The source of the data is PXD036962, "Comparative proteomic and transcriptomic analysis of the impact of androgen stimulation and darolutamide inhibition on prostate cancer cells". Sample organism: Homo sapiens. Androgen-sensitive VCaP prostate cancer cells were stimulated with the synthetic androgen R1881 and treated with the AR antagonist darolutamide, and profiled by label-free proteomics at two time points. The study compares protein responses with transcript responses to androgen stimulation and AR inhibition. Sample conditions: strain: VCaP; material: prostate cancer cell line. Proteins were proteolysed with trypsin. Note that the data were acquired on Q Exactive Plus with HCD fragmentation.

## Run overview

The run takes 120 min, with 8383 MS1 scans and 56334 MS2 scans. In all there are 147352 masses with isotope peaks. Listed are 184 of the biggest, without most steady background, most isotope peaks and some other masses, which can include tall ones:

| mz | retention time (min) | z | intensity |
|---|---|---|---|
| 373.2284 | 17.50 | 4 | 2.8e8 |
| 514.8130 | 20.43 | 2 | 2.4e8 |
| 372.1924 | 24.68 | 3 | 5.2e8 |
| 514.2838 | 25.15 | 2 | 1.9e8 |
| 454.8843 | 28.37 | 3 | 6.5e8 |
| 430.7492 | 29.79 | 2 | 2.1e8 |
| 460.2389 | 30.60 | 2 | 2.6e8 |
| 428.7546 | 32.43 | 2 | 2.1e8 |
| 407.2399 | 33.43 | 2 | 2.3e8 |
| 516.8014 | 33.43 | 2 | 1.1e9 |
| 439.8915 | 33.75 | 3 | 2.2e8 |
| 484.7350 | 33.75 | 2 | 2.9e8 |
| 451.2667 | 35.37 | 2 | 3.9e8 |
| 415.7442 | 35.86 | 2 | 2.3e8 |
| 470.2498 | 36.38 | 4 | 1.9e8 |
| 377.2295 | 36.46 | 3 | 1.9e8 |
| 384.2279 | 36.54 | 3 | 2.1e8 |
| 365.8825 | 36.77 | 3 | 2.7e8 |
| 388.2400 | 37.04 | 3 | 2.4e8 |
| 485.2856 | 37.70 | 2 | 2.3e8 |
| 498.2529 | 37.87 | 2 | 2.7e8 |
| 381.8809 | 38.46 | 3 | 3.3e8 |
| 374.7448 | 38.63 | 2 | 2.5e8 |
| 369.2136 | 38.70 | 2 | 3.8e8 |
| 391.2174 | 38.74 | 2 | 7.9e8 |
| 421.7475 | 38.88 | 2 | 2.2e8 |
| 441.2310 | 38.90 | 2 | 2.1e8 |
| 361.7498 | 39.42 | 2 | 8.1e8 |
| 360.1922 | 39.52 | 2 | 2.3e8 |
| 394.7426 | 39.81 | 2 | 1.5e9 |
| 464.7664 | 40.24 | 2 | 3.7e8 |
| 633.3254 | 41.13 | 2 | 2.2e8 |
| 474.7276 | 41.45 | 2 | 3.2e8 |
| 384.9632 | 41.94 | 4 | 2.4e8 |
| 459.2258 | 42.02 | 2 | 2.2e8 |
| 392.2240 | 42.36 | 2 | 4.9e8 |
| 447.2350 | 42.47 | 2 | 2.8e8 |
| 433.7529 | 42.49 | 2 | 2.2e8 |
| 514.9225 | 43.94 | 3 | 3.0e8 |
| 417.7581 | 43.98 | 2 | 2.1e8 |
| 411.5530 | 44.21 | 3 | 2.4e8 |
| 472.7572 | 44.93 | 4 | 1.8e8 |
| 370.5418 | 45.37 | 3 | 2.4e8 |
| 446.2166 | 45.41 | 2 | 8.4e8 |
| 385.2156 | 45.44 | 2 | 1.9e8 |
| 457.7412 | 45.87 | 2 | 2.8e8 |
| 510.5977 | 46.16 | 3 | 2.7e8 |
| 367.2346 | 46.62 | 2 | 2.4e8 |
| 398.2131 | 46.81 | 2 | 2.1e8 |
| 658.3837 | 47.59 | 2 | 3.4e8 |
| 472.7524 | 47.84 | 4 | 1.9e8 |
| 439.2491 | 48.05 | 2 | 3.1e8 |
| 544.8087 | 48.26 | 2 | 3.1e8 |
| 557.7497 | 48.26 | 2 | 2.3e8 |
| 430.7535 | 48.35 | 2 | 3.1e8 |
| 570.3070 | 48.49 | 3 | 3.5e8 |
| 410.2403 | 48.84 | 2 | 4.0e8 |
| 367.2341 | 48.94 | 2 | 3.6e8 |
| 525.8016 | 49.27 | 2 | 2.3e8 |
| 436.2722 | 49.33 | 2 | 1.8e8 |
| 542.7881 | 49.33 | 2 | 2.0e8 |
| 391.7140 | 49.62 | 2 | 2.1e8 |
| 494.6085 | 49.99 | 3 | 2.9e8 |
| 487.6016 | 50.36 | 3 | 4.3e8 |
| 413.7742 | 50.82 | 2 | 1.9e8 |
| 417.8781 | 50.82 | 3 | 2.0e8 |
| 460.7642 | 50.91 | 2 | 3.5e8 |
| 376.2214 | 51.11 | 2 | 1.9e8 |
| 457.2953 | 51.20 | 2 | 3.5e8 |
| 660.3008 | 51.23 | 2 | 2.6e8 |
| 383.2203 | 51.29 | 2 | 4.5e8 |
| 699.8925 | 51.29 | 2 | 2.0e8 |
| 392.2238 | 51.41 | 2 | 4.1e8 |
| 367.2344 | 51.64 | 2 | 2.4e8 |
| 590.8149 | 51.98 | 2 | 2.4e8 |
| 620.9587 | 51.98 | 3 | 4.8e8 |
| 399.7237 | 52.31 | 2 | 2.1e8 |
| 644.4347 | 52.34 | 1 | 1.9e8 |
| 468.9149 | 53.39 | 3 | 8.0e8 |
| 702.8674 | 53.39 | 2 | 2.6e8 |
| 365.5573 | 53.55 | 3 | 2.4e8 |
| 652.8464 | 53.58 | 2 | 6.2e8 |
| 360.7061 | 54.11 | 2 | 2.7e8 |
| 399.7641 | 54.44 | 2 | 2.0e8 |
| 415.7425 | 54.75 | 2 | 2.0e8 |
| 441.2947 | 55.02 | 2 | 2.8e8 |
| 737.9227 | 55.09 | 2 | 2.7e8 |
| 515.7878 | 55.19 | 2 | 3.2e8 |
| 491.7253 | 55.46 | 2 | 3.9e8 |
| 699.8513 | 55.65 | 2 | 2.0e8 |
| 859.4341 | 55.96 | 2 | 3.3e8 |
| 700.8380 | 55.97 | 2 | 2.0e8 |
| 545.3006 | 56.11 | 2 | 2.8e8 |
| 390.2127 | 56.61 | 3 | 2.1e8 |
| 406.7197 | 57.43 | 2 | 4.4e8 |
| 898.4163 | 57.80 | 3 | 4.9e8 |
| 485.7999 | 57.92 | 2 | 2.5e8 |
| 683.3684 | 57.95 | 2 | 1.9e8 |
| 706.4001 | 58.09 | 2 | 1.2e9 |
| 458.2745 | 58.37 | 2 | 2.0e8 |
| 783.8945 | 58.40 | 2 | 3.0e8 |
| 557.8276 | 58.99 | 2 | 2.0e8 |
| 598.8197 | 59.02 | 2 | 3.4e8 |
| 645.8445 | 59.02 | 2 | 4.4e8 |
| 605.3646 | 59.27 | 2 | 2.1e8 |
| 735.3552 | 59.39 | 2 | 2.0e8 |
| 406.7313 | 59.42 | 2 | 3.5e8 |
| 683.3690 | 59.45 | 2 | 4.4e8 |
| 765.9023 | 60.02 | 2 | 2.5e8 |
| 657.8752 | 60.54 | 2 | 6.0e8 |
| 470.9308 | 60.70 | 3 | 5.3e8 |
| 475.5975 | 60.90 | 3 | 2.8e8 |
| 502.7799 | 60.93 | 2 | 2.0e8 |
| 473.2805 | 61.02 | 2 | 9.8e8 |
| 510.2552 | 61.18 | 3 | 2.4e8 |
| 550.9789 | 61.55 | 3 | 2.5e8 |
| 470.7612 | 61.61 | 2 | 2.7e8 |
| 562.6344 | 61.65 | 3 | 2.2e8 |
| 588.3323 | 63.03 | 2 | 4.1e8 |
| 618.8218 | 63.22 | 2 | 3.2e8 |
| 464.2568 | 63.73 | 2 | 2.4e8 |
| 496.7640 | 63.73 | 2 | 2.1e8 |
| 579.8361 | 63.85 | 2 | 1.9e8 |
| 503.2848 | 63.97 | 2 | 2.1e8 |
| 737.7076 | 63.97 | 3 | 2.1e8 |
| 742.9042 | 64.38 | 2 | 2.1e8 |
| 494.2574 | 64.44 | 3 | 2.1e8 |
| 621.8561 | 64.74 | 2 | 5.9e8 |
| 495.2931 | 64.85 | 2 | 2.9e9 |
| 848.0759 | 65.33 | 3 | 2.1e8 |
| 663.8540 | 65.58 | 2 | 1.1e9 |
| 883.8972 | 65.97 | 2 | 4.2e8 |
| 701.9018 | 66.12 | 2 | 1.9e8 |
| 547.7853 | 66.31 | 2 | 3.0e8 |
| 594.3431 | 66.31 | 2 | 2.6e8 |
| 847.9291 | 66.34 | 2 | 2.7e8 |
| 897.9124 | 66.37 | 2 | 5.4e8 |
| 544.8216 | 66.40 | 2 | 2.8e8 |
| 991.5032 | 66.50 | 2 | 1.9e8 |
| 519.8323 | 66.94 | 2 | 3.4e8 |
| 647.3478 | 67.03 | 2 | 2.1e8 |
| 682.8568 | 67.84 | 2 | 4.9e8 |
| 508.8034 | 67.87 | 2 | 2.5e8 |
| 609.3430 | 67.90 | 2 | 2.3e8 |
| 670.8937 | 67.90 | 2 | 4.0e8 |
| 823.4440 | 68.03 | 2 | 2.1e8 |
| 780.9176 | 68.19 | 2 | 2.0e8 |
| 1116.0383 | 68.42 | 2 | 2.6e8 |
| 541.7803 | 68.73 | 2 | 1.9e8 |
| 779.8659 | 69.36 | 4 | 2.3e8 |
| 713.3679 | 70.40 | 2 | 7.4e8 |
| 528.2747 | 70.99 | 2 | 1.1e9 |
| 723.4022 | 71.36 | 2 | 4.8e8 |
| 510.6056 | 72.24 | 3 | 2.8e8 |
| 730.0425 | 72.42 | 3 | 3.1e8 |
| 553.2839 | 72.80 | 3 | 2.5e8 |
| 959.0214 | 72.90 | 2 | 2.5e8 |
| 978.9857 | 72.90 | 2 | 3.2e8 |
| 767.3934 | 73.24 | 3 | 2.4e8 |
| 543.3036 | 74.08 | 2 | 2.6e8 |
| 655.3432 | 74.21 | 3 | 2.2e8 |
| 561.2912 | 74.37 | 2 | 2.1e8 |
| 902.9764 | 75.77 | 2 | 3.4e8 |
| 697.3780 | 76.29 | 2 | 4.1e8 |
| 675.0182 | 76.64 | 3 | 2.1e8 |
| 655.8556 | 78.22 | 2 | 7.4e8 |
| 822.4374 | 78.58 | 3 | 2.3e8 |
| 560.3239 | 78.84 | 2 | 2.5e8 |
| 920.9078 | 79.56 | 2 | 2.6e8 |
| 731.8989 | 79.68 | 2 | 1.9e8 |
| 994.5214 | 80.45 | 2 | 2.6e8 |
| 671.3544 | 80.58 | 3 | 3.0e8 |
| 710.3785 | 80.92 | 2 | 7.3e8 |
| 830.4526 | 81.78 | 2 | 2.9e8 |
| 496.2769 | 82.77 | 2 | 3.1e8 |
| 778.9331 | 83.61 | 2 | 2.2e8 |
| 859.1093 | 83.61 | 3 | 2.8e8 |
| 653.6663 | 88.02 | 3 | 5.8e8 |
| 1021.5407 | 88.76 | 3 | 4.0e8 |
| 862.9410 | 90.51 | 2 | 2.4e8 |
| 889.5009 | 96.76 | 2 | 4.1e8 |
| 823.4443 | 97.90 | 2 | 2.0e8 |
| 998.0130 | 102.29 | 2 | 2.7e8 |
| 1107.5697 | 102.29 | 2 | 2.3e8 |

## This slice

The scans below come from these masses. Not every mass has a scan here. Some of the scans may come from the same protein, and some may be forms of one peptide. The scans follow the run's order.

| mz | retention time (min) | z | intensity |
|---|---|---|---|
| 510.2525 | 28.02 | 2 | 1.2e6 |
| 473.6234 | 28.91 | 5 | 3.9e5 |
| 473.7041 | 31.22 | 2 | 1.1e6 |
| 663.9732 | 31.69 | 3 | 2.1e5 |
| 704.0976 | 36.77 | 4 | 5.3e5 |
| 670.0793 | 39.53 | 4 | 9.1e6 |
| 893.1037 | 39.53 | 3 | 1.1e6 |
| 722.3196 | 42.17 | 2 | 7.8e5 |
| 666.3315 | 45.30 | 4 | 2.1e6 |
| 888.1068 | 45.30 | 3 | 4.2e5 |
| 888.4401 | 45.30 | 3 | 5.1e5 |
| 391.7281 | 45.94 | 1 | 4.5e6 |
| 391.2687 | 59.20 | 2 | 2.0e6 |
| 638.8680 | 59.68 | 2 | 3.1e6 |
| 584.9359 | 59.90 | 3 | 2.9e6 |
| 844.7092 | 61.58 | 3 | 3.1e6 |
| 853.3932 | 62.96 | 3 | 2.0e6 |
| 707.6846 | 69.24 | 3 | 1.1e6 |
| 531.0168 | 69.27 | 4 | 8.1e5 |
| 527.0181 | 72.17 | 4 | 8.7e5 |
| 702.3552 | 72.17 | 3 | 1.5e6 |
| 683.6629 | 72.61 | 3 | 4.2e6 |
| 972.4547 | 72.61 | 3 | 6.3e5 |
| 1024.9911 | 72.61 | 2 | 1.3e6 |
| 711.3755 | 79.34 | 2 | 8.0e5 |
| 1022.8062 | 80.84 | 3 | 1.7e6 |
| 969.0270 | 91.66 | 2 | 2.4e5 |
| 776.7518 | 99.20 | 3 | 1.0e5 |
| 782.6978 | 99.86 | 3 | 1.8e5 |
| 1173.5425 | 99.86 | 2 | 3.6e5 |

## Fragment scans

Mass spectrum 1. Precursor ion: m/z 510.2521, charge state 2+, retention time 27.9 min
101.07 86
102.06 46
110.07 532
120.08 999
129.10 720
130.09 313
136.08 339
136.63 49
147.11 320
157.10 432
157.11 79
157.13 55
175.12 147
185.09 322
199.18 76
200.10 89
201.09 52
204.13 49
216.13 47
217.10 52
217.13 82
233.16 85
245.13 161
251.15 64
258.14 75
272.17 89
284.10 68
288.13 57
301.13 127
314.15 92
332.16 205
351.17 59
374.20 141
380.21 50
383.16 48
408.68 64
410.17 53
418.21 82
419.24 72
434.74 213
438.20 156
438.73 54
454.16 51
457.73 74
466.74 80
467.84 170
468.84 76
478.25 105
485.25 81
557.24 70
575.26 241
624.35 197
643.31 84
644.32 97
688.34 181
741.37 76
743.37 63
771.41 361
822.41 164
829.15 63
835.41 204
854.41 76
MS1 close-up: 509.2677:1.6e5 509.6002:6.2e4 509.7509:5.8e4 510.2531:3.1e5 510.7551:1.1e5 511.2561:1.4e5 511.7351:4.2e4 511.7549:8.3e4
Fragment matches:
| m/z | ion |
|---|---|
| 147.11 | y1 |
| 351.17 | y3 |
| 438.20 | y4 |
| 575.26 | y5 |
| 288.13 | y5^2 |
| 688.34 | y6 |
| 835.41 | y7 |
| 418.21 | y7^2 |
| 466.74 | y8^2 |
| 185.09 | b2 |
| 332.16 | b3 |
| 129.10 | y1-H2O |
| 130.09 | y1-NH3 |
| 374.20 | y4-CH4SO |
| 624.35 | y6-CH4SO |
| 771.41 | y7-CH4SO |
| 434.74 | y8-CH4SO^2 |
| 457.73 | y8-H2O^2 |
| 314.15 | b3-H2O |
| 157.10 | a2 |
| 217.13 | internal PF-CO |
| 245.13 | internal PF |
| 251.15 | internal LH |
| 485.25 | internal FLHS |
| 110.07 | immonium H |
| 120.08 | immonium F |
Peptide call: SPFLHSGM[+15.9949]K (prob. 99%)
Source protein: AT-rich interactive domain-containing protein 1A (ARID1A, O14497)

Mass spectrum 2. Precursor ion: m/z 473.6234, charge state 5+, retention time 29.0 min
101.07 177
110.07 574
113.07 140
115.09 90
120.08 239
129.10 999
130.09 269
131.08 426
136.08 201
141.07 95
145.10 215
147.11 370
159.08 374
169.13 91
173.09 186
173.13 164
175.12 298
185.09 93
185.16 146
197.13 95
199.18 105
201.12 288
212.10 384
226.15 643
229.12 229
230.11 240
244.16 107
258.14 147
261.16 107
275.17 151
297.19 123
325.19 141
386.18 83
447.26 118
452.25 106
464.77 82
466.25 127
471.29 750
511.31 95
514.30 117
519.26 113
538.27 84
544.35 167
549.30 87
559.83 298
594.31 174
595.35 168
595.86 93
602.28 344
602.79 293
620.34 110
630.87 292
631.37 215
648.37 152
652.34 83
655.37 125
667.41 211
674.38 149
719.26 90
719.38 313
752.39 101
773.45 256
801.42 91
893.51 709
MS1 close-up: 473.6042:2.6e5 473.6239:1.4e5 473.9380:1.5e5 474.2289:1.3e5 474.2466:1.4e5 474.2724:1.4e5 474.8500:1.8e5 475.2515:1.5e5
Fragment matches:
| m/z | ion |
|---|---|
| 175.12 | y1 |
| 466.25 | y4 |
| 594.31 | y5 |
| 602.28 | y12^2 |
| 386.18 | y7-NH3^2 |
| 101.07 | a2 |
| 110.07 | immonium H |
| 120.08 | immonium F |
Peptide call: AGGNSSTSIFTHPSSSGGHQGPHR with an M+1 precursor (prob. 60%)
Source protein: Zinc finger SWIM domain-containing protein 8 (ZSWIM8, A7E2V4), if the peptide is right

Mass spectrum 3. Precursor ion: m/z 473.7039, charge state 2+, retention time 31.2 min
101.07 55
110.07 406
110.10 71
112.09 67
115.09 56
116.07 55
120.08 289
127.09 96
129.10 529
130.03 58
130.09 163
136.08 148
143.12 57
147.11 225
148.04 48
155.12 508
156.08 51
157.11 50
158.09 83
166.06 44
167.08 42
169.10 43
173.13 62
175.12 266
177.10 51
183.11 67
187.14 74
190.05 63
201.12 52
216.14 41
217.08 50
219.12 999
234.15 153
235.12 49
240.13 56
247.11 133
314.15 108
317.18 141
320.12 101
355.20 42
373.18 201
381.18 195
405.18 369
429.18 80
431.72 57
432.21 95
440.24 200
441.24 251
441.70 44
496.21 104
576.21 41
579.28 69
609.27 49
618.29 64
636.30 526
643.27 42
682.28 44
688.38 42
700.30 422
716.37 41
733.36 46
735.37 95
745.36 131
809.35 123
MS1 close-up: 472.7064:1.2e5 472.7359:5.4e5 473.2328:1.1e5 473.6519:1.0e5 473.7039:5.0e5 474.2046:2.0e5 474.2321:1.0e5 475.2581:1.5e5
Fragment matches:
| m/z | ion |
|---|---|
| 147.11 | y1 |
| 234.15 | y2 |
| 381.18 | y3 |
| 496.21 | y4 |
| 643.27 | y5 |
| 700.30 | y6 |
| 247.11 | b2 |
| 129.10 | y1-H2O |
| 130.09 | y1-NH3 |
| 216.14 | y2-H2O |
| 317.18 | y3-CH4SO |
| 432.21 | y4-CH4SO |
| 579.28 | y5-CH4SO |
| 636.30 | y6-CH4SO |
| 682.28 | y6-H2O |
| 735.37 | y7-CH4SO |
| 183.11 | b2-CH4SO |
| 240.13 | b3-CH4SO |
| 219.12 | a2 |
| 320.12 | internal GFD |
| 120.08 | immonium F |
Peptide call: M[+15.9949]VGFDM[+15.9949]SK (prob. 99%)
Source protein: Sterol carrier protein 2 (SCP2, P22307)

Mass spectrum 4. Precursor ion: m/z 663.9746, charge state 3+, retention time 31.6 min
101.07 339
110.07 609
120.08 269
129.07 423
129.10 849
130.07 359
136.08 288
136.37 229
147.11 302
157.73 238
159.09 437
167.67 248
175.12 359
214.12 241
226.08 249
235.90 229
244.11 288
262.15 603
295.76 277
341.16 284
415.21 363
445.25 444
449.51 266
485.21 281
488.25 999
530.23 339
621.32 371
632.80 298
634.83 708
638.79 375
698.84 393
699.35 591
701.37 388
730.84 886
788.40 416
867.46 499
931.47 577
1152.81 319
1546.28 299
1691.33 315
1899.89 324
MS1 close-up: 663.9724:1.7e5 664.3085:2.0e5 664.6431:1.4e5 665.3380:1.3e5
Fragment matches:
| m/z | ion |
|---|---|
| 175.12 | y1 |
| 262.15 | y2 |
| 488.25 | y4 |
| 931.47 | y8 |
| 638.79 | y12^2 |
| 730.84 | y14^2 |
| 129.07 | b2 |
| 530.23 | b6 |
| 101.07 | a2 |
| 159.09 | immonium W |
Peptide call: GAAGWSPSSSGNPM[+15.9949]AKPESR (prob. 90%)
Source protein: Peroxynitrite isomerase THAP4 (THAP4, Q8WY91)

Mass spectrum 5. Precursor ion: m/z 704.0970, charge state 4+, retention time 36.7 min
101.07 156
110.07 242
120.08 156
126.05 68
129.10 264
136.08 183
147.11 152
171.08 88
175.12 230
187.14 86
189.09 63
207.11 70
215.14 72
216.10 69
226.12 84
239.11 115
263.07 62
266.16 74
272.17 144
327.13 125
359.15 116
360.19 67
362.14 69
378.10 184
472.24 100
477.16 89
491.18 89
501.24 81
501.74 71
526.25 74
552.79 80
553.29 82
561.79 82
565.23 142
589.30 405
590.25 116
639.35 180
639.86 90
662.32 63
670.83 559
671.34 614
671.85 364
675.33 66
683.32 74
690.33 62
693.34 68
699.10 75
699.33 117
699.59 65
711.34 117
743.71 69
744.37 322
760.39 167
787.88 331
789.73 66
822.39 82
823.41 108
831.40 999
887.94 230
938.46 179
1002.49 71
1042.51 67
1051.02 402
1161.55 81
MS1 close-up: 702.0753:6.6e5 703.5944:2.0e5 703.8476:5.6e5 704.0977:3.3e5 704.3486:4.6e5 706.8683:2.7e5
Fragment matches:
| m/z | ion |
|---|---|
| 175.12 | y1 |
| 760.39 | y7 |
| 589.30 | y11^2 |
| 670.83 | y12^2 |
| 744.37 | y13^2 |
| 787.88 | y14^2 |
| 831.40 | y15^2 |
| 887.94 | y16^2 |
| 938.46 | y17^2 |
| 1002.49 | y18^2 |
| 1051.02 | y19^2 |
| 743.71 | y20^3 |
| 671.34 | y24^4 |
| 711.34 | b6 |
| 662.32 | y12-NH3^2 |
| 822.39 | y15-H2O^2 |
| 1042.51 | y19-NH3^2 |
| 327.13 | b3-H2O |
| 565.23 | b5-H2O |
| 693.34 | b6-H2O |
| 189.09 | a2 |
| 699.10 | precursor-H2O^4 |
| 699.33 | precursor-NH3^4 |
| 187.14 | internal TL-CO |
| 215.14 | internal TL |
| 216.10 | internal SQ |
| 226.12 | internal PQ |
| 239.11 | internal TH |
| 266.16 | internal HK |
| 101.07 | immonium Q |
| 110.07 | immonium H |
| 120.08 | immonium F |
| 136.08 | immonium Y |
| 699.59 | precursor-NH3^4+i |
Peptide call: ESQTHKPQTLSSFYSSSRPTTASQR with an M+2 precursor (prob. 99%)
Source protein: Zinc finger SWIM domain-containing protein 8 (ZSWIM8, A7E2V4)

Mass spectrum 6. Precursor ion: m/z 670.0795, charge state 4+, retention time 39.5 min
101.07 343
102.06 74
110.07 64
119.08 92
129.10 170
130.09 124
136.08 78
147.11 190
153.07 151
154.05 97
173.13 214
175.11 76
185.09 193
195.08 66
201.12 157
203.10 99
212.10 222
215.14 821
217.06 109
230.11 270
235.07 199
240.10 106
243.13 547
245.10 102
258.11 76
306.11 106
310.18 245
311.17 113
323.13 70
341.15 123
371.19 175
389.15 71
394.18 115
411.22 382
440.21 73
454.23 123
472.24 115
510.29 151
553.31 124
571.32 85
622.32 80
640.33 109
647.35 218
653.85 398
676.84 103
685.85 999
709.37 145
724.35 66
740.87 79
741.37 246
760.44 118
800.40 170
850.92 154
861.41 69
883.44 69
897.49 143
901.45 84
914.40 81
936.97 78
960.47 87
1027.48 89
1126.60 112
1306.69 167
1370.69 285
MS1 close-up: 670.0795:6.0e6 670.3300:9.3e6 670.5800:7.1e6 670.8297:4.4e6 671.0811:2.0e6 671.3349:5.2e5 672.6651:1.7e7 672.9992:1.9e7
Fragment matches:
| m/z | ion |
|---|---|
| 147.11 | y1 |
| 310.18 | y2 |
| 411.22 | y3 |
| 510.29 | y4 |
| 647.35 | y5 |
| 760.44 | y6 |
| 897.49 | y7 |
| 1126.60 | y9 |
| 1370.69 | y11 |
| 685.85 | y11^2 |
| 800.40 | y13^2 |
| 850.92 | y14^2 |
| 901.45 | y15^2 |
| 936.97 | y16^2 |
| 243.13 | b2 |
| 371.19 | b3 |
| 472.24 | b4 |
| 129.10 | y1-H2O |
| 130.09 | y1-NH3 |
| 1306.69 | y11-CH4SO |
| 653.85 | y11-CH4SO^2 |
| 676.84 | y11-H2O^2 |
| 740.87 | y12-H2O^2 |
| 741.37 | y12-NH3^2 |
| 454.23 | b4-H2O |
| 640.33 | b6-H2O |
| 215.14 | a2 |
| 173.13 | internal TV-CO |
| 175.11 | internal TT-CO |
| 185.09 | internal TT-H2O |
| 201.12 | internal TV |
| 203.10 | internal TT |
| 212.10 | internal QT-H2O |
| 217.06 | internal SM[+15.9949]-H2O |
| 230.11 | internal QT |
| 235.07 | internal SM[+15.9949] |
| 240.10 | internal EQ-H2O |
| 245.10 | internal PM[+15.9949] |
| 258.11 | internal EQ |
| 306.11 | internal SM[+15.9949]A |
| 724.35 | internal PM[+15.9949]TQHL |
| 101.07 | immonium Q |
| 102.06 | immonium E |
| 110.07 | immonium H |
| 136.08 | immonium Y |
Peptide call: LEQTVSM[+15.9949]ATTTQPM[+15.9949]TQHLHVTYK (prob. 99%)
Source protein: Peroxynitrite isomerase THAP4 (THAP4, Q8WY91)

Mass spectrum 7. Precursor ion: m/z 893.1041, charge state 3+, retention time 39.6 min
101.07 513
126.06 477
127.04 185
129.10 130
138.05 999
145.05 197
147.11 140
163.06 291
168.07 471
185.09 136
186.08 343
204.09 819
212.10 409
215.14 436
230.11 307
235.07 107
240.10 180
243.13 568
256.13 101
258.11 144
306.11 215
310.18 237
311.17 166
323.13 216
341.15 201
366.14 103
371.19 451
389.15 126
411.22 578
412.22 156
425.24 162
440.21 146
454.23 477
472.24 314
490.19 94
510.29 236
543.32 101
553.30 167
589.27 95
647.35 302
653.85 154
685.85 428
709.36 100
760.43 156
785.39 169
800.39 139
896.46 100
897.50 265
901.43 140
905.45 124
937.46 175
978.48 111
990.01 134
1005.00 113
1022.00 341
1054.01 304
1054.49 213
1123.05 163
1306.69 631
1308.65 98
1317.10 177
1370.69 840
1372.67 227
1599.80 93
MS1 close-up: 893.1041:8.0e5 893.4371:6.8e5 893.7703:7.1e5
The same neutral mass as scan 6, in a different charge state and at about the same time. Shared peaks include that scan's y2, y3, y4, y5, y6, y7, y11 and y11^2.
Fragment matches:
| m/z | ion |
|---|---|
| 147.11 | y1 |
| 310.18 | y2 |
| 411.22 | y3 |
| 510.29 | y4 |
| 647.35 | y5 |
| 760.43 | y6 |
| 897.50 | y7 |
| 1370.69 | y11 |
| 685.85 | y11^2 |
| 1599.80 | y13 |
| 1054.01 | y18^2 |
| 243.13 | b2 |
| 371.19 | b3 |
| 472.24 | b4 |
| 129.10 | y1-H2O |
| 1306.69 | y11-CH4SO |
| 653.85 | y11-CH4SO^2 |
| 1022.00 | y18-CH4SO^2 |
| 454.23 | b4-H2O |
| 553.30 | b5-H2O |
| 215.14 | a2 |
| 306.11 | internal SM[+15.9949]A |
| 101.07 | immonium Q |
Peptide call: LEQTVSM[+15.9949]ATTTQPM[+15.9949]TQHLHVTYK (prob. 99%)
Source protein: Peroxynitrite isomerase THAP4 (THAP4, Q8WY91)

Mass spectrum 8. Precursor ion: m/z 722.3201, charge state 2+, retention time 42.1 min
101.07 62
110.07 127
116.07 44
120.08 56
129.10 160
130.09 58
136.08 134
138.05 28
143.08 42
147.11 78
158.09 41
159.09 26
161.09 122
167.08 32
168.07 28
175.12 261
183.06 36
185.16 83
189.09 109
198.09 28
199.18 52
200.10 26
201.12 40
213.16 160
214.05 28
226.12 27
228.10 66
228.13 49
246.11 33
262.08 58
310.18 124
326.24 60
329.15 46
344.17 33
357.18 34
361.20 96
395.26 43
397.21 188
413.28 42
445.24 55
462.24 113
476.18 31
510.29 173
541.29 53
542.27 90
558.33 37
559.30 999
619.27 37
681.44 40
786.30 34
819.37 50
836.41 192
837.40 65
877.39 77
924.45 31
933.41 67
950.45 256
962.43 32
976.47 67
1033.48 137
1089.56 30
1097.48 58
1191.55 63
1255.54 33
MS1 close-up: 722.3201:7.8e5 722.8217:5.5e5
Fragment matches:
| m/z | ion |
|---|---|
| 175.12 | y1 |
| 361.20 | y2 |
| 462.24 | y3 |
| 559.30 | y4 |
| 836.41 | y6 |
| 950.45 | y7 |
| 1097.48 | y8 |
| 1255.54 | y10 |
| 189.09 | b2 |
| 246.11 | b3 |
| 158.09 | y1-NH3 |
| 344.17 | y2-NH3 |
| 541.29 | y4-H2O |
| 542.27 | y4-NH3 |
| 819.37 | y6-NH3 |
| 1033.48 | y8-CH4SO |
| 1191.55 | y10-CH4SO |
| 619.27 | y10-H2O^2 |
| 228.10 | b3-H2O |
| 329.15 | b4-H2O |
| 476.18 | b5-H2O |
| 161.09 | a2 |
| 262.08 | internal M[+15.9949]N |
| 136.08 | immonium Y |
| 159.09 | immonium W |
Peptide call: TSGTM[+15.9949]NNYPTWR (prob. 99%)
Source protein: [F-actin]-monooxygenase MICAL1 (MICAL1, Q8TDZ2)

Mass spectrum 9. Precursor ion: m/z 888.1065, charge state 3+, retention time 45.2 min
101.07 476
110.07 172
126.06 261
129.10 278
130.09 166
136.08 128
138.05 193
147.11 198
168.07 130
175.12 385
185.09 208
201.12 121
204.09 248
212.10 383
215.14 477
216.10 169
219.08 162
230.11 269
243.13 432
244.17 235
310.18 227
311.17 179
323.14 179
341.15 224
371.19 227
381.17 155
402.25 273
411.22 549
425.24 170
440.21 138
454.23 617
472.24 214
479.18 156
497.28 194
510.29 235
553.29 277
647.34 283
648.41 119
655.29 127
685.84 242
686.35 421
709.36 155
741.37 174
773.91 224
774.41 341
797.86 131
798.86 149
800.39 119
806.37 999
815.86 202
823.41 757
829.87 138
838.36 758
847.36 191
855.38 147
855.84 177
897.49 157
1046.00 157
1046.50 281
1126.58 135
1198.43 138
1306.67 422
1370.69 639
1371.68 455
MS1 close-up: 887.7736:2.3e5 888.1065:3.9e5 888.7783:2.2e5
Fragment matches:
| m/z | ion |
|---|---|
| 147.11 | y1 |
| 310.18 | y2 |
| 411.22 | y3 |
| 510.29 | y4 |
| 647.34 | y5 |
| 897.49 | y7 |
| 1370.69 | y11 |
| 685.84 | y11^2 |
| 800.39 | y13^2 |
| 1046.00 | y18^2 |
| 243.13 | b2 |
| 371.19 | b3 |
| 472.24 | b4 |
| 129.10 | y1-H2O |
| 130.09 | y1-NH3 |
| 741.37 | y12-NH3^2 |
| 454.23 | b4-H2O |
| 553.29 | b5-H2O |
| 215.14 | a2 |
| 101.07 | immonium Q |
| 110.07 | immonium H |
| 136.08 | immonium Y |
| 686.35 | y11^2+i |
| 1046.50 | y18^2+i |
Peptide call: LEQTVSMATTTQPM[+15.9949]TQHLHVTYK with an M+1 precursor (prob. 99%)
Source protein: Peroxynitrite isomerase THAP4 (THAP4, Q8WY91)

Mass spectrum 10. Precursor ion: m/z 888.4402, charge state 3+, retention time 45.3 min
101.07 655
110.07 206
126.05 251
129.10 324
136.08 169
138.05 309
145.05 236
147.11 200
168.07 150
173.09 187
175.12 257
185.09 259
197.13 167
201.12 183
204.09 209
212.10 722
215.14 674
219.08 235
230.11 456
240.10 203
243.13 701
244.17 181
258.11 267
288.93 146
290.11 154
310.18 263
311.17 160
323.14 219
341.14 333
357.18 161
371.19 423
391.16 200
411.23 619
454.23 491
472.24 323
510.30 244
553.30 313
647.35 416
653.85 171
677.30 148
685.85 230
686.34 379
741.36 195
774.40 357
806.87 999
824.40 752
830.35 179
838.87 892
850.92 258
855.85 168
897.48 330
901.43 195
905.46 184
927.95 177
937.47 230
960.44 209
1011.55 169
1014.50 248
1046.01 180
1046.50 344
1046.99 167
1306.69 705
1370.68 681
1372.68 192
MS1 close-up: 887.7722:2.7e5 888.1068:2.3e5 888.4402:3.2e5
Fragment matches:
| m/z | ion |
|---|---|
| 147.11 | y1 |
| 310.18 | y2 |
| 411.23 | y3 |
| 510.30 | y4 |
| 647.35 | y5 |
| 897.48 | y7 |
| 1370.68 | y11 |
| 685.85 | y11^2 |
| 850.92 | y14^2 |
| 901.43 | y15^2 |
| 1046.01 | y18^2 |
| 243.13 | b2 |
| 371.19 | b3 |
| 472.24 | b4 |
| 129.10 | y1-H2O |
| 1306.69 | y11-CH4SO |
| 653.85 | y11-CH4SO^2 |
| 741.36 | y12-NH3^2 |
| 927.95 | y16-H2O^2 |
| 454.23 | b4-H2O |
| 553.30 | b5-H2O |
| 215.14 | a2 |
| 290.11 | internal SMA |
| 391.16 | internal SMAT |
| 101.07 | immonium Q |
| 110.07 | immonium H |
| 136.08 | immonium Y |
| 686.34 | y11^2+i |
Peptide call: LEQTVSMATTTQPM[+15.9949]TQHLHVTYK with an M+2 precursor (prob. 98%)
Source protein: Peroxynitrite isomerase THAP4 (THAP4, Q8WY91)

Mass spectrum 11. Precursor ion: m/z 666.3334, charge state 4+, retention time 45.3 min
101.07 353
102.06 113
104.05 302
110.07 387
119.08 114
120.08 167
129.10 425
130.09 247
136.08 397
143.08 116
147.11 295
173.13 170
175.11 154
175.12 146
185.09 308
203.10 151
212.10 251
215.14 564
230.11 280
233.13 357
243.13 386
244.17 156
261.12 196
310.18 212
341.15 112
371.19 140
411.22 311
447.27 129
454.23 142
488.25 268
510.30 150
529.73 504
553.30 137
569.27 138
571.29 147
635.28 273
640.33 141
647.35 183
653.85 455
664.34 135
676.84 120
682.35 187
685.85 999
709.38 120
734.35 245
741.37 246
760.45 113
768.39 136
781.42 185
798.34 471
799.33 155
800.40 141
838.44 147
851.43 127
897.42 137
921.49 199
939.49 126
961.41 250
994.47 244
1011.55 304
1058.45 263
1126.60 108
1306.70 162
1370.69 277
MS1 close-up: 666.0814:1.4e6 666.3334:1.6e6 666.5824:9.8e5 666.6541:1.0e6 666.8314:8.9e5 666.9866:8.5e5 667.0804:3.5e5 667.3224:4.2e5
Fragment matches:
| m/z | ion |
|---|---|
| 147.11 | y1 |
| 310.18 | y2 |
| 411.22 | y3 |
| 510.30 | y4 |
| 647.35 | y5 |
| 1126.60 | y9 |
| 1370.69 | y11 |
| 685.85 | y11^2 |
| 800.40 | y13^2 |
| 243.13 | b2 |
| 371.19 | b3 |
| 129.10 | y1-H2O |
| 130.09 | y1-NH3 |
| 653.85 | y11-CH4SO^2 |
| 676.84 | y11-H2O^2 |
| 741.37 | y12-NH3^2 |
| 454.23 | b4-H2O |
| 553.30 | b5-H2O |
| 640.33 | b6-H2O |
| 215.14 | a2 |
| 101.07 | immonium Q |
| 102.06 | immonium E |
| 104.05 | immonium M |
| 110.07 | immonium H |
| 136.08 | immonium Y |
Peptide call: LEQTVSMATTTQPM[+15.9949]TQHLHVTYK with an M+1 precursor (prob. 99%)
Source protein: Peroxynitrite isomerase THAP4 (THAP4, Q8WY91)

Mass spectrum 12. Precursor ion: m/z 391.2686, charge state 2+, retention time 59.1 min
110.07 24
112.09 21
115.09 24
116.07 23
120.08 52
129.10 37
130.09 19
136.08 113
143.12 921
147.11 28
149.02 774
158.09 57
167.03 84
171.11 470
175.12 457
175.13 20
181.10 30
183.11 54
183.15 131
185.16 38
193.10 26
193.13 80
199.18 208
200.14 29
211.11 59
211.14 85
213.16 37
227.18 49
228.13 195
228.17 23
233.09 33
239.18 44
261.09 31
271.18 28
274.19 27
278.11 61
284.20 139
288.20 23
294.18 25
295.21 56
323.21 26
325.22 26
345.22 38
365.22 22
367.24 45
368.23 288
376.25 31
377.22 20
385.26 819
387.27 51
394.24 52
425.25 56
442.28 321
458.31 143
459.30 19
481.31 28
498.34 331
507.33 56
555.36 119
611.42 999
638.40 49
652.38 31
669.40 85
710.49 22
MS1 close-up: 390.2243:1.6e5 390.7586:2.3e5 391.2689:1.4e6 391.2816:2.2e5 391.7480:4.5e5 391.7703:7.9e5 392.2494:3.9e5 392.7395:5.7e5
Fragment matches:
| m/z | ion |
|---|---|
| 175.12 | y1 |
| 288.20 | y2 |
| 385.26 | y3 |
| 498.34 | y4 |
| 611.42 | y5 |
| 710.49 | y6 |
| 171.11 | b2 |
| 284.20 | b3 |
| 158.09 | y1-NH3 |
| 271.18 | y2-NH3 |
| 367.24 | y3-H2O |
| 368.23 | y3-NH3 |
| 481.31 | y4-NH3 |
| 143.12 | a2 |
| 183.15 | internal IP-CO |
| 185.16 | internal VL-CO |
| 199.18 | internal LI-CO |
| 211.14 | internal IP |
| 213.16 | internal VL |
| 227.18 | internal LI |
| 112.09 | immonium R-NH3 |
Peptide call: AVLIPIR (prob. 99%)
Source protein: Protein FAM98C (FAM98C, Q17RN3)

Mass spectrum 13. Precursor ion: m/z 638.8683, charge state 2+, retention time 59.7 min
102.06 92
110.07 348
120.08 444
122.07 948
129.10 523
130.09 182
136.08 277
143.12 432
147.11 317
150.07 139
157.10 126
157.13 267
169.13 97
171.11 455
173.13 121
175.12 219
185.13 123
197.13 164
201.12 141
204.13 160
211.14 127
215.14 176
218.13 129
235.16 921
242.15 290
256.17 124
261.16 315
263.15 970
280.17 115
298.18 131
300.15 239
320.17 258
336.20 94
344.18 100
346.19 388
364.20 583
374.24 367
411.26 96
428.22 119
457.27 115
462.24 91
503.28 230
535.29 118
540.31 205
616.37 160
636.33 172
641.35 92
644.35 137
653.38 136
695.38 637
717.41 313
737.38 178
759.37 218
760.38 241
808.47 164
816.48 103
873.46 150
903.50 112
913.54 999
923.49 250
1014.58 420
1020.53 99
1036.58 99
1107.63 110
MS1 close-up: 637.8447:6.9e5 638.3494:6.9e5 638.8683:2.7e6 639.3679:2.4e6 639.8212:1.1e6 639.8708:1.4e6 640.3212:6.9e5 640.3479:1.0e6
Fragment matches:
| m/z | ion |
|---|---|
| 175.12 | y1 |
| 616.37 | y5 |
| 717.41 | y6 |
| 903.50 | y8 |
| 374.24 | b3 |
| 503.28 | b4 |
| 102.06 | immonium E |
| 120.08 | immonium F |
Peptide call: IIFEGTLLSQR (prob. 90%)
Source protein: MAM and LDL-receptor class A domain-containing protein 1 (MALRD1, Q5VYJ5)

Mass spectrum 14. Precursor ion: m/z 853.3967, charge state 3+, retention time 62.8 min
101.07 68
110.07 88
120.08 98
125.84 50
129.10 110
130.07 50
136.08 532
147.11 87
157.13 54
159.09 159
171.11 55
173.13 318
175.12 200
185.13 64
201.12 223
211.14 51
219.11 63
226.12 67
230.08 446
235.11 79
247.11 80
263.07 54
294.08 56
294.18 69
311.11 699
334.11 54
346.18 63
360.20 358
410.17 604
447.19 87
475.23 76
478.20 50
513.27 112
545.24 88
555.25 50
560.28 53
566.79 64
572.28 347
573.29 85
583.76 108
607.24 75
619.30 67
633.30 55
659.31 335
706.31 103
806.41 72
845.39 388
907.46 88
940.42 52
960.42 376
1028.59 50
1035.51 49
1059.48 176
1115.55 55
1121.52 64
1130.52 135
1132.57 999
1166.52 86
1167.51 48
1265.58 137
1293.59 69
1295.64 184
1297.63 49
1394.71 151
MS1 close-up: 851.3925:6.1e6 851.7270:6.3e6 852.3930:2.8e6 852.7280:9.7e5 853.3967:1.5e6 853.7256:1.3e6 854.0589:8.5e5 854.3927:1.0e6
Fragment matches:
| m/z | ion |
|---|---|
| 175.12 | y1 |
| 360.20 | y3 |
| 475.23 | y4 |
| 572.28 | y5 |
| 659.31 | y6 |
| 845.39 | y7 |
| 960.42 | y8 |
| 1059.48 | y9 |
| 1130.52 | y10 |
| 1293.59 | y11 |
| 185.13 | b2 |
| 447.19 | b4 |
| 560.28 | b5 |
| 1166.52 | b11 |
| 583.76 | b11^2 |
| 1265.58 | b12 |
| 633.30 | b12^2 |
| 555.25 | y5-NH3 |
| 157.13 | a2 |
| 334.11 | internal AM[+15.9949]D |
| 478.20 | internal PGHAD |
| 607.24 | internal PGHADE |
| 101.07 | immonium Q |
| 110.07 | immonium H |
| 136.08 | immonium Y |
| 159.09 | immonium W |
Peptide call: LAM[+15.9949]DLPGHADEVYAVDWSPDGQR (prob. 99%)
Source protein: Notchless protein homolog 1 (NLE1, Q9NVX2)

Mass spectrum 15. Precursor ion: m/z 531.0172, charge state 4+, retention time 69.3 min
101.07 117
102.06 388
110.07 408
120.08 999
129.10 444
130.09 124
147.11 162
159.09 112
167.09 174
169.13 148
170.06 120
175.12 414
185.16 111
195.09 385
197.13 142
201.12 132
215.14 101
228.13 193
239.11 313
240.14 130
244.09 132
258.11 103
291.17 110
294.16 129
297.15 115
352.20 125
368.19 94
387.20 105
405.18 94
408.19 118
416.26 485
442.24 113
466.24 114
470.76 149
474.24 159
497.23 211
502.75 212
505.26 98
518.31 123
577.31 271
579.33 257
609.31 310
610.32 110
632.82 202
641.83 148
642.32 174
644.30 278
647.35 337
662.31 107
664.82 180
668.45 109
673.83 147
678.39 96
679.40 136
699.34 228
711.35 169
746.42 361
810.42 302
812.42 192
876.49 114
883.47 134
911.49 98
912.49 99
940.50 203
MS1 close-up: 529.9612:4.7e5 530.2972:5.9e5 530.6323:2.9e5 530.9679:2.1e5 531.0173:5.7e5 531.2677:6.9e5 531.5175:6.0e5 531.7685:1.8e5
Fragment matches:
| m/z | ion |
|---|---|
| 175.12 | y1 |
| 711.35 | y5 |
| 810.42 | y6 |
| 474.24 | y7^2 |
| 502.75 | y8^2 |
| 609.31 | y11^2 |
| 673.83 | y12^2 |
| 662.31 | b5 |
| 518.31 | y4-CH4SO |
| 647.35 | y5-CH4SO |
| 746.42 | y6-CH4SO |
| 883.47 | y7-CH4SO |
| 442.24 | y7-CH4SO^2 |
| 940.50 | y8-CH4SO |
| 470.76 | y8-CH4SO^2 |
| 577.31 | y11-CH4SO^2 |
| 641.83 | y12-CH4SO^2 |
| 664.82 | y12-H2O^2 |
| 240.14 | b2-H2O |
| 368.19 | b3-H2O |
| 497.23 | b4-H2O |
| 644.30 | b5-H2O |
| 102.06 | a1 |
| 244.09 | internal EGG |
| 294.16 | internal VGH |
| 405.18 | internal QEF |
| 408.19 | internal M[+15.9949]LF |
| 101.07 | immonium Q |
| 110.07 | immonium H |
| 120.08 | immonium F |
Peptide call: EKQEFLEGGVGHVEM[+15.9949]LFR (prob. 90%)
Source protein: WD repeat domain phosphoinositide-interacting protein 3 (WDR45B, Q5MNZ6)

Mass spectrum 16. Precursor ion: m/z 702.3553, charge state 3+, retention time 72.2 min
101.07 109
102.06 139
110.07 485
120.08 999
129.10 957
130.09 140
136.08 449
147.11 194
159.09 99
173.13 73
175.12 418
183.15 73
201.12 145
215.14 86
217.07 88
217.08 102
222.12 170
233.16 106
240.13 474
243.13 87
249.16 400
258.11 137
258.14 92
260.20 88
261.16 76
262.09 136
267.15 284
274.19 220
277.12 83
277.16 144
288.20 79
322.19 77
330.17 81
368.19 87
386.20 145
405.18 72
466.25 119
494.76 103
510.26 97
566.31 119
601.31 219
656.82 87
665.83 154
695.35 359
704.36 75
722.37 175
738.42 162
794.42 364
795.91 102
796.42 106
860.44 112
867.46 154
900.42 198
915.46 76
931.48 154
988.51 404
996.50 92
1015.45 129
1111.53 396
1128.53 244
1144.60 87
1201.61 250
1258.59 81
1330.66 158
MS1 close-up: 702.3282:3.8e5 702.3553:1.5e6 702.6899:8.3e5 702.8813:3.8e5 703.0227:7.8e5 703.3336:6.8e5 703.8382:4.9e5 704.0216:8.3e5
Against scan 15, this peptide measures about 16.00 Da lighter. Recurring here: scan 15's y1. Shifted by that mass, divided by the ion's charge: scan 15's y5 to 695.35, y6 to 794.42, y7^2 to 466.25, y8^2 to 494.76, y11^2 to 601.31.
Fragment matches:
| m/z | ion |
|---|---|
| 175.12 | y1 |
| 322.19 | y2 |
| 566.31 | y4 |
| 695.35 | y5 |
| 794.42 | y6 |
| 931.48 | y7 |
| 466.25 | y7^2 |
| 988.51 | y8 |
| 494.76 | y8^2 |
| 1144.60 | y10 |
| 1201.61 | y11 |
| 601.31 | y11^2 |
| 1330.66 | y12 |
| 665.83 | y12^2 |
| 722.37 | y13^2 |
| 795.91 | y14^2 |
| 860.44 | y15^2 |
| 258.14 | b2 |
| 386.20 | b3 |
| 656.82 | y12-H2O^2 |
| 915.46 | y16-H2O^2 |
| 240.13 | b2-H2O |
| 368.19 | b3-H2O |
| 102.06 | a1 |
| 215.14 | internal LE-CO |
| 233.16 | internal FL-CO |
| 243.13 | internal LE |
| 258.11 | internal QE |
| 261.16 | internal FL |
| 277.12 | internal EF |
| 405.18 | internal QEF |
| 101.07 | immonium Q |
| 110.07 | immonium H |
| 120.08 | immonium F |
Peptide call: EKQEFLEGGVGHVEMLFR (prob. 99%)
Source protein: WD repeat domain phosphoinositide-interacting protein 3 (WDR45B, Q5MNZ6)
Likely also present: FFDEESYSLLR (2+), giving y2 288.20, y6 738.42, y7 867.46, y8 996.50, y9 1111.53, y10 1258.59

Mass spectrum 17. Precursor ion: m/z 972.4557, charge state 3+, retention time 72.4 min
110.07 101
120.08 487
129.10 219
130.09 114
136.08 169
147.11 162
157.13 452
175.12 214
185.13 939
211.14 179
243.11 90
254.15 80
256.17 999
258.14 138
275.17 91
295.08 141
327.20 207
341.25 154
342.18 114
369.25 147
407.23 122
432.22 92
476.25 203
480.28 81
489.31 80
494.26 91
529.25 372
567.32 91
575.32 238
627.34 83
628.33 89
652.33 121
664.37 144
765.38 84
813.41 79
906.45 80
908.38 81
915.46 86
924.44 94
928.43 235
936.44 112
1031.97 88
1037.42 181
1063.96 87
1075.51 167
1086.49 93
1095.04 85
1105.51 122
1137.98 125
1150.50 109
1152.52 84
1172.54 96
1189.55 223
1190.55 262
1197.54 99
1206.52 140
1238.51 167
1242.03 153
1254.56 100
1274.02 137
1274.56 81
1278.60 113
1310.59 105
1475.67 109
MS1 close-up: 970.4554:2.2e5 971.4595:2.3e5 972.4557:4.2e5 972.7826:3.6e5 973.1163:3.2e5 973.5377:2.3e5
Fragment matches:
| m/z | ion |
|---|---|
| 175.12 | y1 |
| 432.22 | y3 |
| 908.38 | y7 |
| 1037.42 | y8 |
| 1150.50 | y9 |
| 1278.60 | y10 |
| 1063.96 | y17^2 |
| 1238.51 | y20^2 |
| 185.13 | b2 |
| 256.17 | b3 |
| 369.25 | b4 |
| 1031.97 | y17-CH4SO^2 |
| 157.13 | a2 |
| 341.25 | a4 |
| 327.20 | internal AALA |
| 120.08 | immonium F |
Peptide call: LAALASDFSEDM[+15.9949]LQEKIEEM[+15.9949]AEQER (prob. 90%)
Source protein: Nuclear pore complex protein Nup133 (NUP133, Q8WUM0)
Likely also present: RLLEDGEDFNLGDALDSSNSM[+15.9949]QTIQK (3+), giving y1 147.11, y2 275.17, y4 489.31, b5 627.34, b7 813.41, b8 928.43, b9 1075.51, b10 1189.55, y11 1254.56

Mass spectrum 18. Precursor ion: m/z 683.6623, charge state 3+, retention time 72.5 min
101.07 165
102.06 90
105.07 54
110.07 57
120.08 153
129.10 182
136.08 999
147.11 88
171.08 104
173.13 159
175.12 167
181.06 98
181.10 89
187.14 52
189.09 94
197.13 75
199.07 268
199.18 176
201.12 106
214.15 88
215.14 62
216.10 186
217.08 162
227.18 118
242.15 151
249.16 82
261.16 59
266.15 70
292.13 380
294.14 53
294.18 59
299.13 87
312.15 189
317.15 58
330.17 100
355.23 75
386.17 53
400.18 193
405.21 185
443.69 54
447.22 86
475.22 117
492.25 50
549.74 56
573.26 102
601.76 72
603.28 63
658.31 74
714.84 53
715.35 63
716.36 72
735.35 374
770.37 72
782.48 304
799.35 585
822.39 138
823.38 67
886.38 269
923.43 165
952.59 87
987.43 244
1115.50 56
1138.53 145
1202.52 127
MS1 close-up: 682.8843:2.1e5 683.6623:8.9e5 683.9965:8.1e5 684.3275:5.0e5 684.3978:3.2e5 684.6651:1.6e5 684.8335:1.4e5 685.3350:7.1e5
Fragment matches:
| m/z | ion |
|---|---|
| 175.12 | y1 |
| 573.26 | y4 |
| 799.35 | y6 |
| 400.18 | y6^2 |
| 886.38 | y7 |
| 443.69 | y7^2 |
| 987.43 | y8 |
| 1202.52 | y10 |
| 601.76 | y10^2 |
| 658.31 | y11^2 |
| 714.84 | y12^2 |
| 217.08 | b2 |
| 330.17 | b3 |
| 735.35 | y6-CH4SO |
| 822.39 | y7-CH4SO |
| 923.43 | y8-CH4SO |
| 549.74 | y9-NH3^2 |
| 770.37 | y13-NH3^2 |
| 199.07 | b2-H2O |
| 312.15 | b3-H2O |
| 475.22 | b4-H2O |
| 603.28 | b5-H2O |
| 716.36 | b6-H2O |
| 102.06 | a1 |
| 189.09 | a2 |
| 173.13 | internal SL-CO |
| 199.18 | internal LL-CO |
| 201.12 | internal SL |
| 214.15 | internal QL-CO |
| 216.10 | internal SQ |
| 227.18 | internal LL |
| 242.15 | internal QL |
| 292.13 | internal YQ |
| 299.13 | internal SQT-H2O |
| 317.15 | internal SQT |
| 355.23 | internal QLL |
| 405.21 | internal LYQ |
| 492.25 | internal SLYQ |
| 101.07 | immonium Q |
| 110.07 | immonium H |
| 136.08 | immonium Y |
Peptide call: ESLYQLLSQTSPENM[+15.9949]HR (prob. 99%)
Source protein: [F-actin]-monooxygenase MICAL1 (MICAL1, Q8TDZ2)

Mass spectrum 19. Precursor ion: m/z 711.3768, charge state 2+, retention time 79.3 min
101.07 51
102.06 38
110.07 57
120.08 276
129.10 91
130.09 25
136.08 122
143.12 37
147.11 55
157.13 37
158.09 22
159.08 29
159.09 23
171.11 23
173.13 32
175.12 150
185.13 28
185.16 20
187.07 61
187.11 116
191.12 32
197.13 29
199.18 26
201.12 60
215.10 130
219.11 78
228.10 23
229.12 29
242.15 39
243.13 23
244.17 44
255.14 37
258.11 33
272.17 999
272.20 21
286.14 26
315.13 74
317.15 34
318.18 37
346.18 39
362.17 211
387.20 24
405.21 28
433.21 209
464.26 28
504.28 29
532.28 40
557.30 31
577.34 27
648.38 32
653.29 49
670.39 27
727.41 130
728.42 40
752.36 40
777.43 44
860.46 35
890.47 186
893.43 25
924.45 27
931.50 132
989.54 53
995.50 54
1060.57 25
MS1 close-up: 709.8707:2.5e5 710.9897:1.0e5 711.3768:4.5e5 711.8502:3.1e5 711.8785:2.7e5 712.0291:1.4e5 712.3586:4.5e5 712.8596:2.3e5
Fragment matches:
| m/z | ion |
|---|---|
| 175.12 | y1 |
| 272.17 | y2 |
| 387.20 | y3 |
| 557.30 | y5 |
| 670.39 | y6 |
| 727.41 | y7 |
| 890.47 | y8 |
| 989.54 | y9 |
| 215.10 | b2 |
| 362.17 | b3 |
| 433.21 | b4 |
| 532.28 | b5 |
| 752.36 | b7 |
| 158.09 | y1-NH3 |
| 255.14 | y2-NH3 |
| 187.11 | a2 |
| 405.21 | a4 |
| 504.28 | a5 |
| 143.12 | internal AV-CO |
| 157.13 | internal IA-CO |
| 171.11 | internal AV |
| 185.13 | internal IA |
| 191.12 | internal FA-CO |
| 219.11 | internal FA |
| 242.15 | internal GIA |
| 286.14 | internal AVD |
| 318.18 | internal VFA |
| 120.08 | immonium F |
| 136.08 | immonium Y |
Peptide call: DVFAVYGIAVDPR (prob. 99%)
Source protein: DNA-directed RNA polymerase I subunit RPA1 (POLR1A, O95602)
Likely also present: DAAGIAM[+15.9949]EAIAFAR (2+), giving b2 187.07, b3 258.11, b4 315.13, y4 464.26, y5 577.34, y6 648.38, y7 777.43

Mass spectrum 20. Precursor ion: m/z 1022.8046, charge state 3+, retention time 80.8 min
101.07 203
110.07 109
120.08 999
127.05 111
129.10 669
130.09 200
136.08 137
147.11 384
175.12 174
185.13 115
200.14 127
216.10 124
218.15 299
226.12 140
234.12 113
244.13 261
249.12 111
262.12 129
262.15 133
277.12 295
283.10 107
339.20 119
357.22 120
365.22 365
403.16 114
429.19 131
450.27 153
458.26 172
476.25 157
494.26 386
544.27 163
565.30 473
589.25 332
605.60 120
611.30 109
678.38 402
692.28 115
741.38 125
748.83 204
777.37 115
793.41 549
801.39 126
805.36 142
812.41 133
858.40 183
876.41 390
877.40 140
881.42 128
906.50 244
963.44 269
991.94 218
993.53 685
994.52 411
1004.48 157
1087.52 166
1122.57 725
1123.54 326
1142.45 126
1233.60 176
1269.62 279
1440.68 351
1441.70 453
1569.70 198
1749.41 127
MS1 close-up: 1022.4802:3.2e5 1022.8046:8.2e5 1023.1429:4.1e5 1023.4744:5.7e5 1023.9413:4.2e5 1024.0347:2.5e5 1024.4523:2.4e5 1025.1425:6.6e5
Fragment matches:
| m/z | ion |
|---|---|
| 147.11 | y1 |
| 218.15 | y2 |
| 365.22 | y3 |
| 494.26 | y4 |
| 565.30 | y5 |
| 678.38 | y6 |
| 793.41 | y7 |
| 906.50 | y8 |
| 993.53 | y9 |
| 1122.57 | y10 |
| 1269.62 | y11 |
| 1440.68 | y13 |
| 244.13 | b2 |
| 357.22 | b3 |
| 458.26 | b4 |
| 805.36 | b7 |
| 876.41 | b8 |
| 963.44 | b9 |
| 748.83 | b14^2 |
| 129.10 | y1-H2O |
| 130.09 | y1-NH3 |
| 200.14 | y2-H2O |
| 476.25 | y4-H2O |
| 226.12 | b2-H2O |
| 339.20 | b3-H2O |
| 741.38 | b7-CH4SO |
| 858.40 | b8-H2O |
| 185.13 | internal LA |
| 216.10 | internal SQ |
| 234.12 | internal NF-CO |
| 249.12 | internal FE-CO |
| 262.12 | internal NF |
| 277.12 | internal FE |
| 429.19 | internal DLAE |
| 101.07 | immonium Q |
| 120.08 | immonium F |
Peptide call: DKLTEM[+15.9949]AASSQGNFEGNFESLDLAEFAK with an M+1 precursor (prob. 65%); DKLTEM[+15.9949]AASSQGNFEGN[+0.9840]FESLDLAEFAK (prob. 25%); DKLTEM[+15.9949]AASSQGN[+0.9840]FEGNFESLDLAEFAK (prob. 5%)
Source protein: FUN14 domain-containing protein 2 (FUNDC2, Q9BWH2)

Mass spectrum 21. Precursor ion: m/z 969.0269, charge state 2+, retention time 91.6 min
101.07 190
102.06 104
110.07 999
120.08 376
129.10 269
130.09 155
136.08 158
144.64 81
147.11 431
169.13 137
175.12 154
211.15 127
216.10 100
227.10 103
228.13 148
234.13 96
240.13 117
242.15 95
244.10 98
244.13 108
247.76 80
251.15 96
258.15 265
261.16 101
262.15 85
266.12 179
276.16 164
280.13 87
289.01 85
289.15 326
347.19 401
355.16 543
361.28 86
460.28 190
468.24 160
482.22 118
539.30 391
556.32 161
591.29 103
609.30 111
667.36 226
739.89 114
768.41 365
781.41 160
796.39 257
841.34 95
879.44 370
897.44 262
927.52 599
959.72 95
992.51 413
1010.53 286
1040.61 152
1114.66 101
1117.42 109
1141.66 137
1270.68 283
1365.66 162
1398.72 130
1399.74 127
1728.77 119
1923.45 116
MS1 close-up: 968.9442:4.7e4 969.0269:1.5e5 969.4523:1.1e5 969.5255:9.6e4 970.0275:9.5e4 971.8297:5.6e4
Fragment matches:
| m/z | ion |
|---|---|
| 147.11 | y1 |
| 276.16 | y2 |
| 347.19 | y3 |
| 460.28 | y4 |
| 927.52 | y8 |
| 1040.61 | y9 |
| 1141.66 | y10 |
| 1270.68 | y11 |
| 768.41 | y13^2 |
| 289.15 | b2 |
| 539.30 | b4 |
| 667.36 | b5 |
| 796.39 | b6 |
| 897.44 | b7 |
| 1010.53 | b8 |
| 129.10 | y1-H2O |
| 130.09 | y1-NH3 |
| 258.15 | y2-H2O |
| 879.44 | b7-H2O |
| 992.51 | b8-H2O |
| 261.16 | a2 |
| 211.15 | internal LP |
| 227.10 | internal PE |
| 242.15 | internal QL |
| 251.15 | internal LH |
| 266.12 | internal HQ |
| 355.16 | internal PEQ |
| 468.24 | internal LPEQ |
| 101.07 | immonium Q |
| 102.06 | immonium E |
| 110.07 | immonium H |
| 120.08 | immonium F |
Peptide call: [+27.9949]-FLLHQETLPEQLLAEK (prob. 85%)
Source protein: Nuclear pore complex protein Nup133 (NUP133, Q8WUM0)

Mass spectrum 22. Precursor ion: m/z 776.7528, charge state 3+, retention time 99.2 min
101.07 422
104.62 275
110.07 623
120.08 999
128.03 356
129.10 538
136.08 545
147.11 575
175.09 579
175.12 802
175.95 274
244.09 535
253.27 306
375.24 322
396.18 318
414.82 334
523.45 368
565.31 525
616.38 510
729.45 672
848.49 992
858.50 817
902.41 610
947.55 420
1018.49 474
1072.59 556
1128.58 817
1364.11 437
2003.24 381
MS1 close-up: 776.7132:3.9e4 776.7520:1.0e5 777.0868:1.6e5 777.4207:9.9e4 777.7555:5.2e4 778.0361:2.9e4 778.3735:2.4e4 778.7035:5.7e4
Fragment matches:
| m/z | ion |
|---|---|
| 175.12 | y1 |
| 375.24 | y3 |
| 616.38 | y5 |
| 729.45 | y6 |
| 858.50 | y7 |
| 1072.59 | y9 |
| 902.41 | b8 |
| 1128.58 | b10 |
| 101.07 | immonium Q |
Peptide call: DSSLLRDDLIQDVEIQIISR (prob. 90%)
Source protein: Glutathione S-transferase C-terminal domain-containing protein (GSTCD, Q8NEC7)

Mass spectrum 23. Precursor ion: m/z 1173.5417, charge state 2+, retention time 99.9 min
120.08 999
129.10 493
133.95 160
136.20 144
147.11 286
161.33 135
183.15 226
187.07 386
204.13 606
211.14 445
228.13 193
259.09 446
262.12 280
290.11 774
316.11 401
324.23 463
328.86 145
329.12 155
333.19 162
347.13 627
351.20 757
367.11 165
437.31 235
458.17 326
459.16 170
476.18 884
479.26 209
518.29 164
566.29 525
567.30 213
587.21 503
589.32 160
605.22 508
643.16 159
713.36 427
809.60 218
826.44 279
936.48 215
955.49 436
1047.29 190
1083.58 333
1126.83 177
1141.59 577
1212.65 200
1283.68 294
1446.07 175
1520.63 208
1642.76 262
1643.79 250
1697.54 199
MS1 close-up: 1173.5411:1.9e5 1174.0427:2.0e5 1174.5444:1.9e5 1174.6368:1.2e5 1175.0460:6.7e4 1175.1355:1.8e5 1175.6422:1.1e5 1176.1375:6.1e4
Fragment matches:
| m/z | ion |
|---|---|
| 147.11 | y1 |
| 204.13 | y2 |
| 351.20 | y3 |
| 479.26 | y4 |
| 566.29 | y5 |
| 713.36 | y6 |
| 826.44 | y7 |
| 955.49 | y8 |
| 1083.58 | y9 |
| 1283.68 | y11 |
| 290.11 | b2 |
| 347.13 | b3 |
| 476.18 | b4 |
| 605.22 | b5 |
| 1520.63 | b13 |
| 129.10 | y1-H2O |
| 333.19 | y3-H2O |
| 329.12 | b3-H2O |
| 458.17 | b4-H2O |
| 459.16 | b4-NH3 |
| 587.21 | b5-H2O |
| 262.12 | a2 |
| 187.07 | internal GE |
| 259.09 | internal EE |
| 316.11 | internal GEE |
| 120.08 | immonium F |
Peptide call: [+27.9949]-NFGEEVDDESLKELFSQFGK (prob. 90%)
Source protein: Polyadenylate-binding protein 4 (PABPC4, Q13310)

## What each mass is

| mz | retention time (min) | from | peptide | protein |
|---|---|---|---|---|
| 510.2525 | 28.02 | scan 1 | SPFLHSGM[+15.9949]K | ARID1A |
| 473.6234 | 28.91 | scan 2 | AGGNSSTSIFTHPSSSGGHQGPHR with an M+1 precursor (uncertain) | ZSWIM8, if the peptide is right |
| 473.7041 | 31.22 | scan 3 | M[+15.9949]VGFDM[+15.9949]SK | SCP2 |
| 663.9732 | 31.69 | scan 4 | GAAGWSPSSSGNPM[+15.9949]AKPESR | THAP4 |
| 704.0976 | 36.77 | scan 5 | ESQTHKPQTLSSFYSSSRPTTASQR with an M+2 precursor | ZSWIM8 |
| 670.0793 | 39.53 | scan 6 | LEQTVSM[+15.9949]ATTTQPM[+15.9949]TQHLHVTYK | THAP4 |
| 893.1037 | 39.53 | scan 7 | LEQTVSM[+15.9949]ATTTQPM[+15.9949]TQHLHVTYK | THAP4 |
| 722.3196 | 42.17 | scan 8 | TSGTM[+15.9949]NNYPTWR | MICAL1 |
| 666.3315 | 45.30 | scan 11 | LEQTVSMATTTQPM[+15.9949]TQHLHVTYK with an M+1 precursor | THAP4 |
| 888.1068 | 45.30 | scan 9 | LEQTVSMATTTQPM[+15.9949]TQHLHVTYK with an M+1 precursor | THAP4 |
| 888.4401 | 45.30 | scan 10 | LEQTVSMATTTQPM[+15.9949]TQHLHVTYK with an M+2 precursor | THAP4 |
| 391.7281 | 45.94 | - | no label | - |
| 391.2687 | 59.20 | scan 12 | AVLIPIR | FAM98C |
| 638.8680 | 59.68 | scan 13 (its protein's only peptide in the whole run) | IIFEGTLLSQR | MALRD1 (rests on one peptide) |
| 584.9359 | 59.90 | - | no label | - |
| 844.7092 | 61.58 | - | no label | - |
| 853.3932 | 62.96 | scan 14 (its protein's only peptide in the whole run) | LAM[+15.9949]DLPGHADEVYAVDWSPDGQR | NLE1 (rests on one peptide) |
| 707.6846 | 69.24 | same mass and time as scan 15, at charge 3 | EKQEFLEGGVGHVEM[+15.9949]LFR | WDR45B |
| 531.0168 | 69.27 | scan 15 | EKQEFLEGGVGHVEM[+15.9949]LFR | WDR45B |
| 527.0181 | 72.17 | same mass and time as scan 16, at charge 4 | EKQEFLEGGVGHVEMLFR | WDR45B |
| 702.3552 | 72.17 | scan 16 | EKQEFLEGGVGHVEMLFR | WDR45B |
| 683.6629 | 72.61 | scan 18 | ESLYQLLSQTSPENM[+15.9949]HR | MICAL1 |
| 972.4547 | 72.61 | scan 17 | LAALASDFSEDM[+15.9949]LQEKIEEM[+15.9949]AEQER | NUP133 |
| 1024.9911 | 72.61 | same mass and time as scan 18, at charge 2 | ESLYQLLSQTSPENM[+15.9949]HR | MICAL1 |
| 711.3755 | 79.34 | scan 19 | DVFAVYGIAVDPR | POLR1A |
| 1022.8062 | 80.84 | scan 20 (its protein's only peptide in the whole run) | DKLTEM[+15.9949]AASSQGNFEGNFESLDLAEFAK with an M+1 precursor (uncertain) | FUNDC2 (rests on one peptide) |
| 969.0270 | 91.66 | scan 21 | [+27.9949]-FLLHQETLPEQLLAEK | NUP133 |
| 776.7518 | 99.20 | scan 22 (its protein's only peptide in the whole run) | DSSLLRDDLIQDVEIQIISR | GSTCD (rests on one peptide) |
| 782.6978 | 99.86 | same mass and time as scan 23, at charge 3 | [+27.9949]-NFGEEVDDESLKELFSQFGK | PABPC4 |
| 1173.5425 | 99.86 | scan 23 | [+27.9949]-NFGEEVDDESLKELFSQFGK | PABPC4 |

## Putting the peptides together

- Scans 4, 6, 7, 9, 10 and 11: 2 peptides of Peroxynitrite isomerase THAP4 (THAP4, Q8WY91). These scans cover residues 123-142 and 551-573 of its 577 residues.
- Scans 8 and 18: 2 peptides of [F-actin]-monooxygenase MICAL1 (MICAL1, Q8TDZ2). These scans cover residues 437-453 and 899-910 of its 1067 residues.
- Scans 17 and 21: 2 peptides of Nuclear pore complex protein Nup133 (NUP133, Q8WUM0). These scans cover residues 976-1016 of its 1156 residues.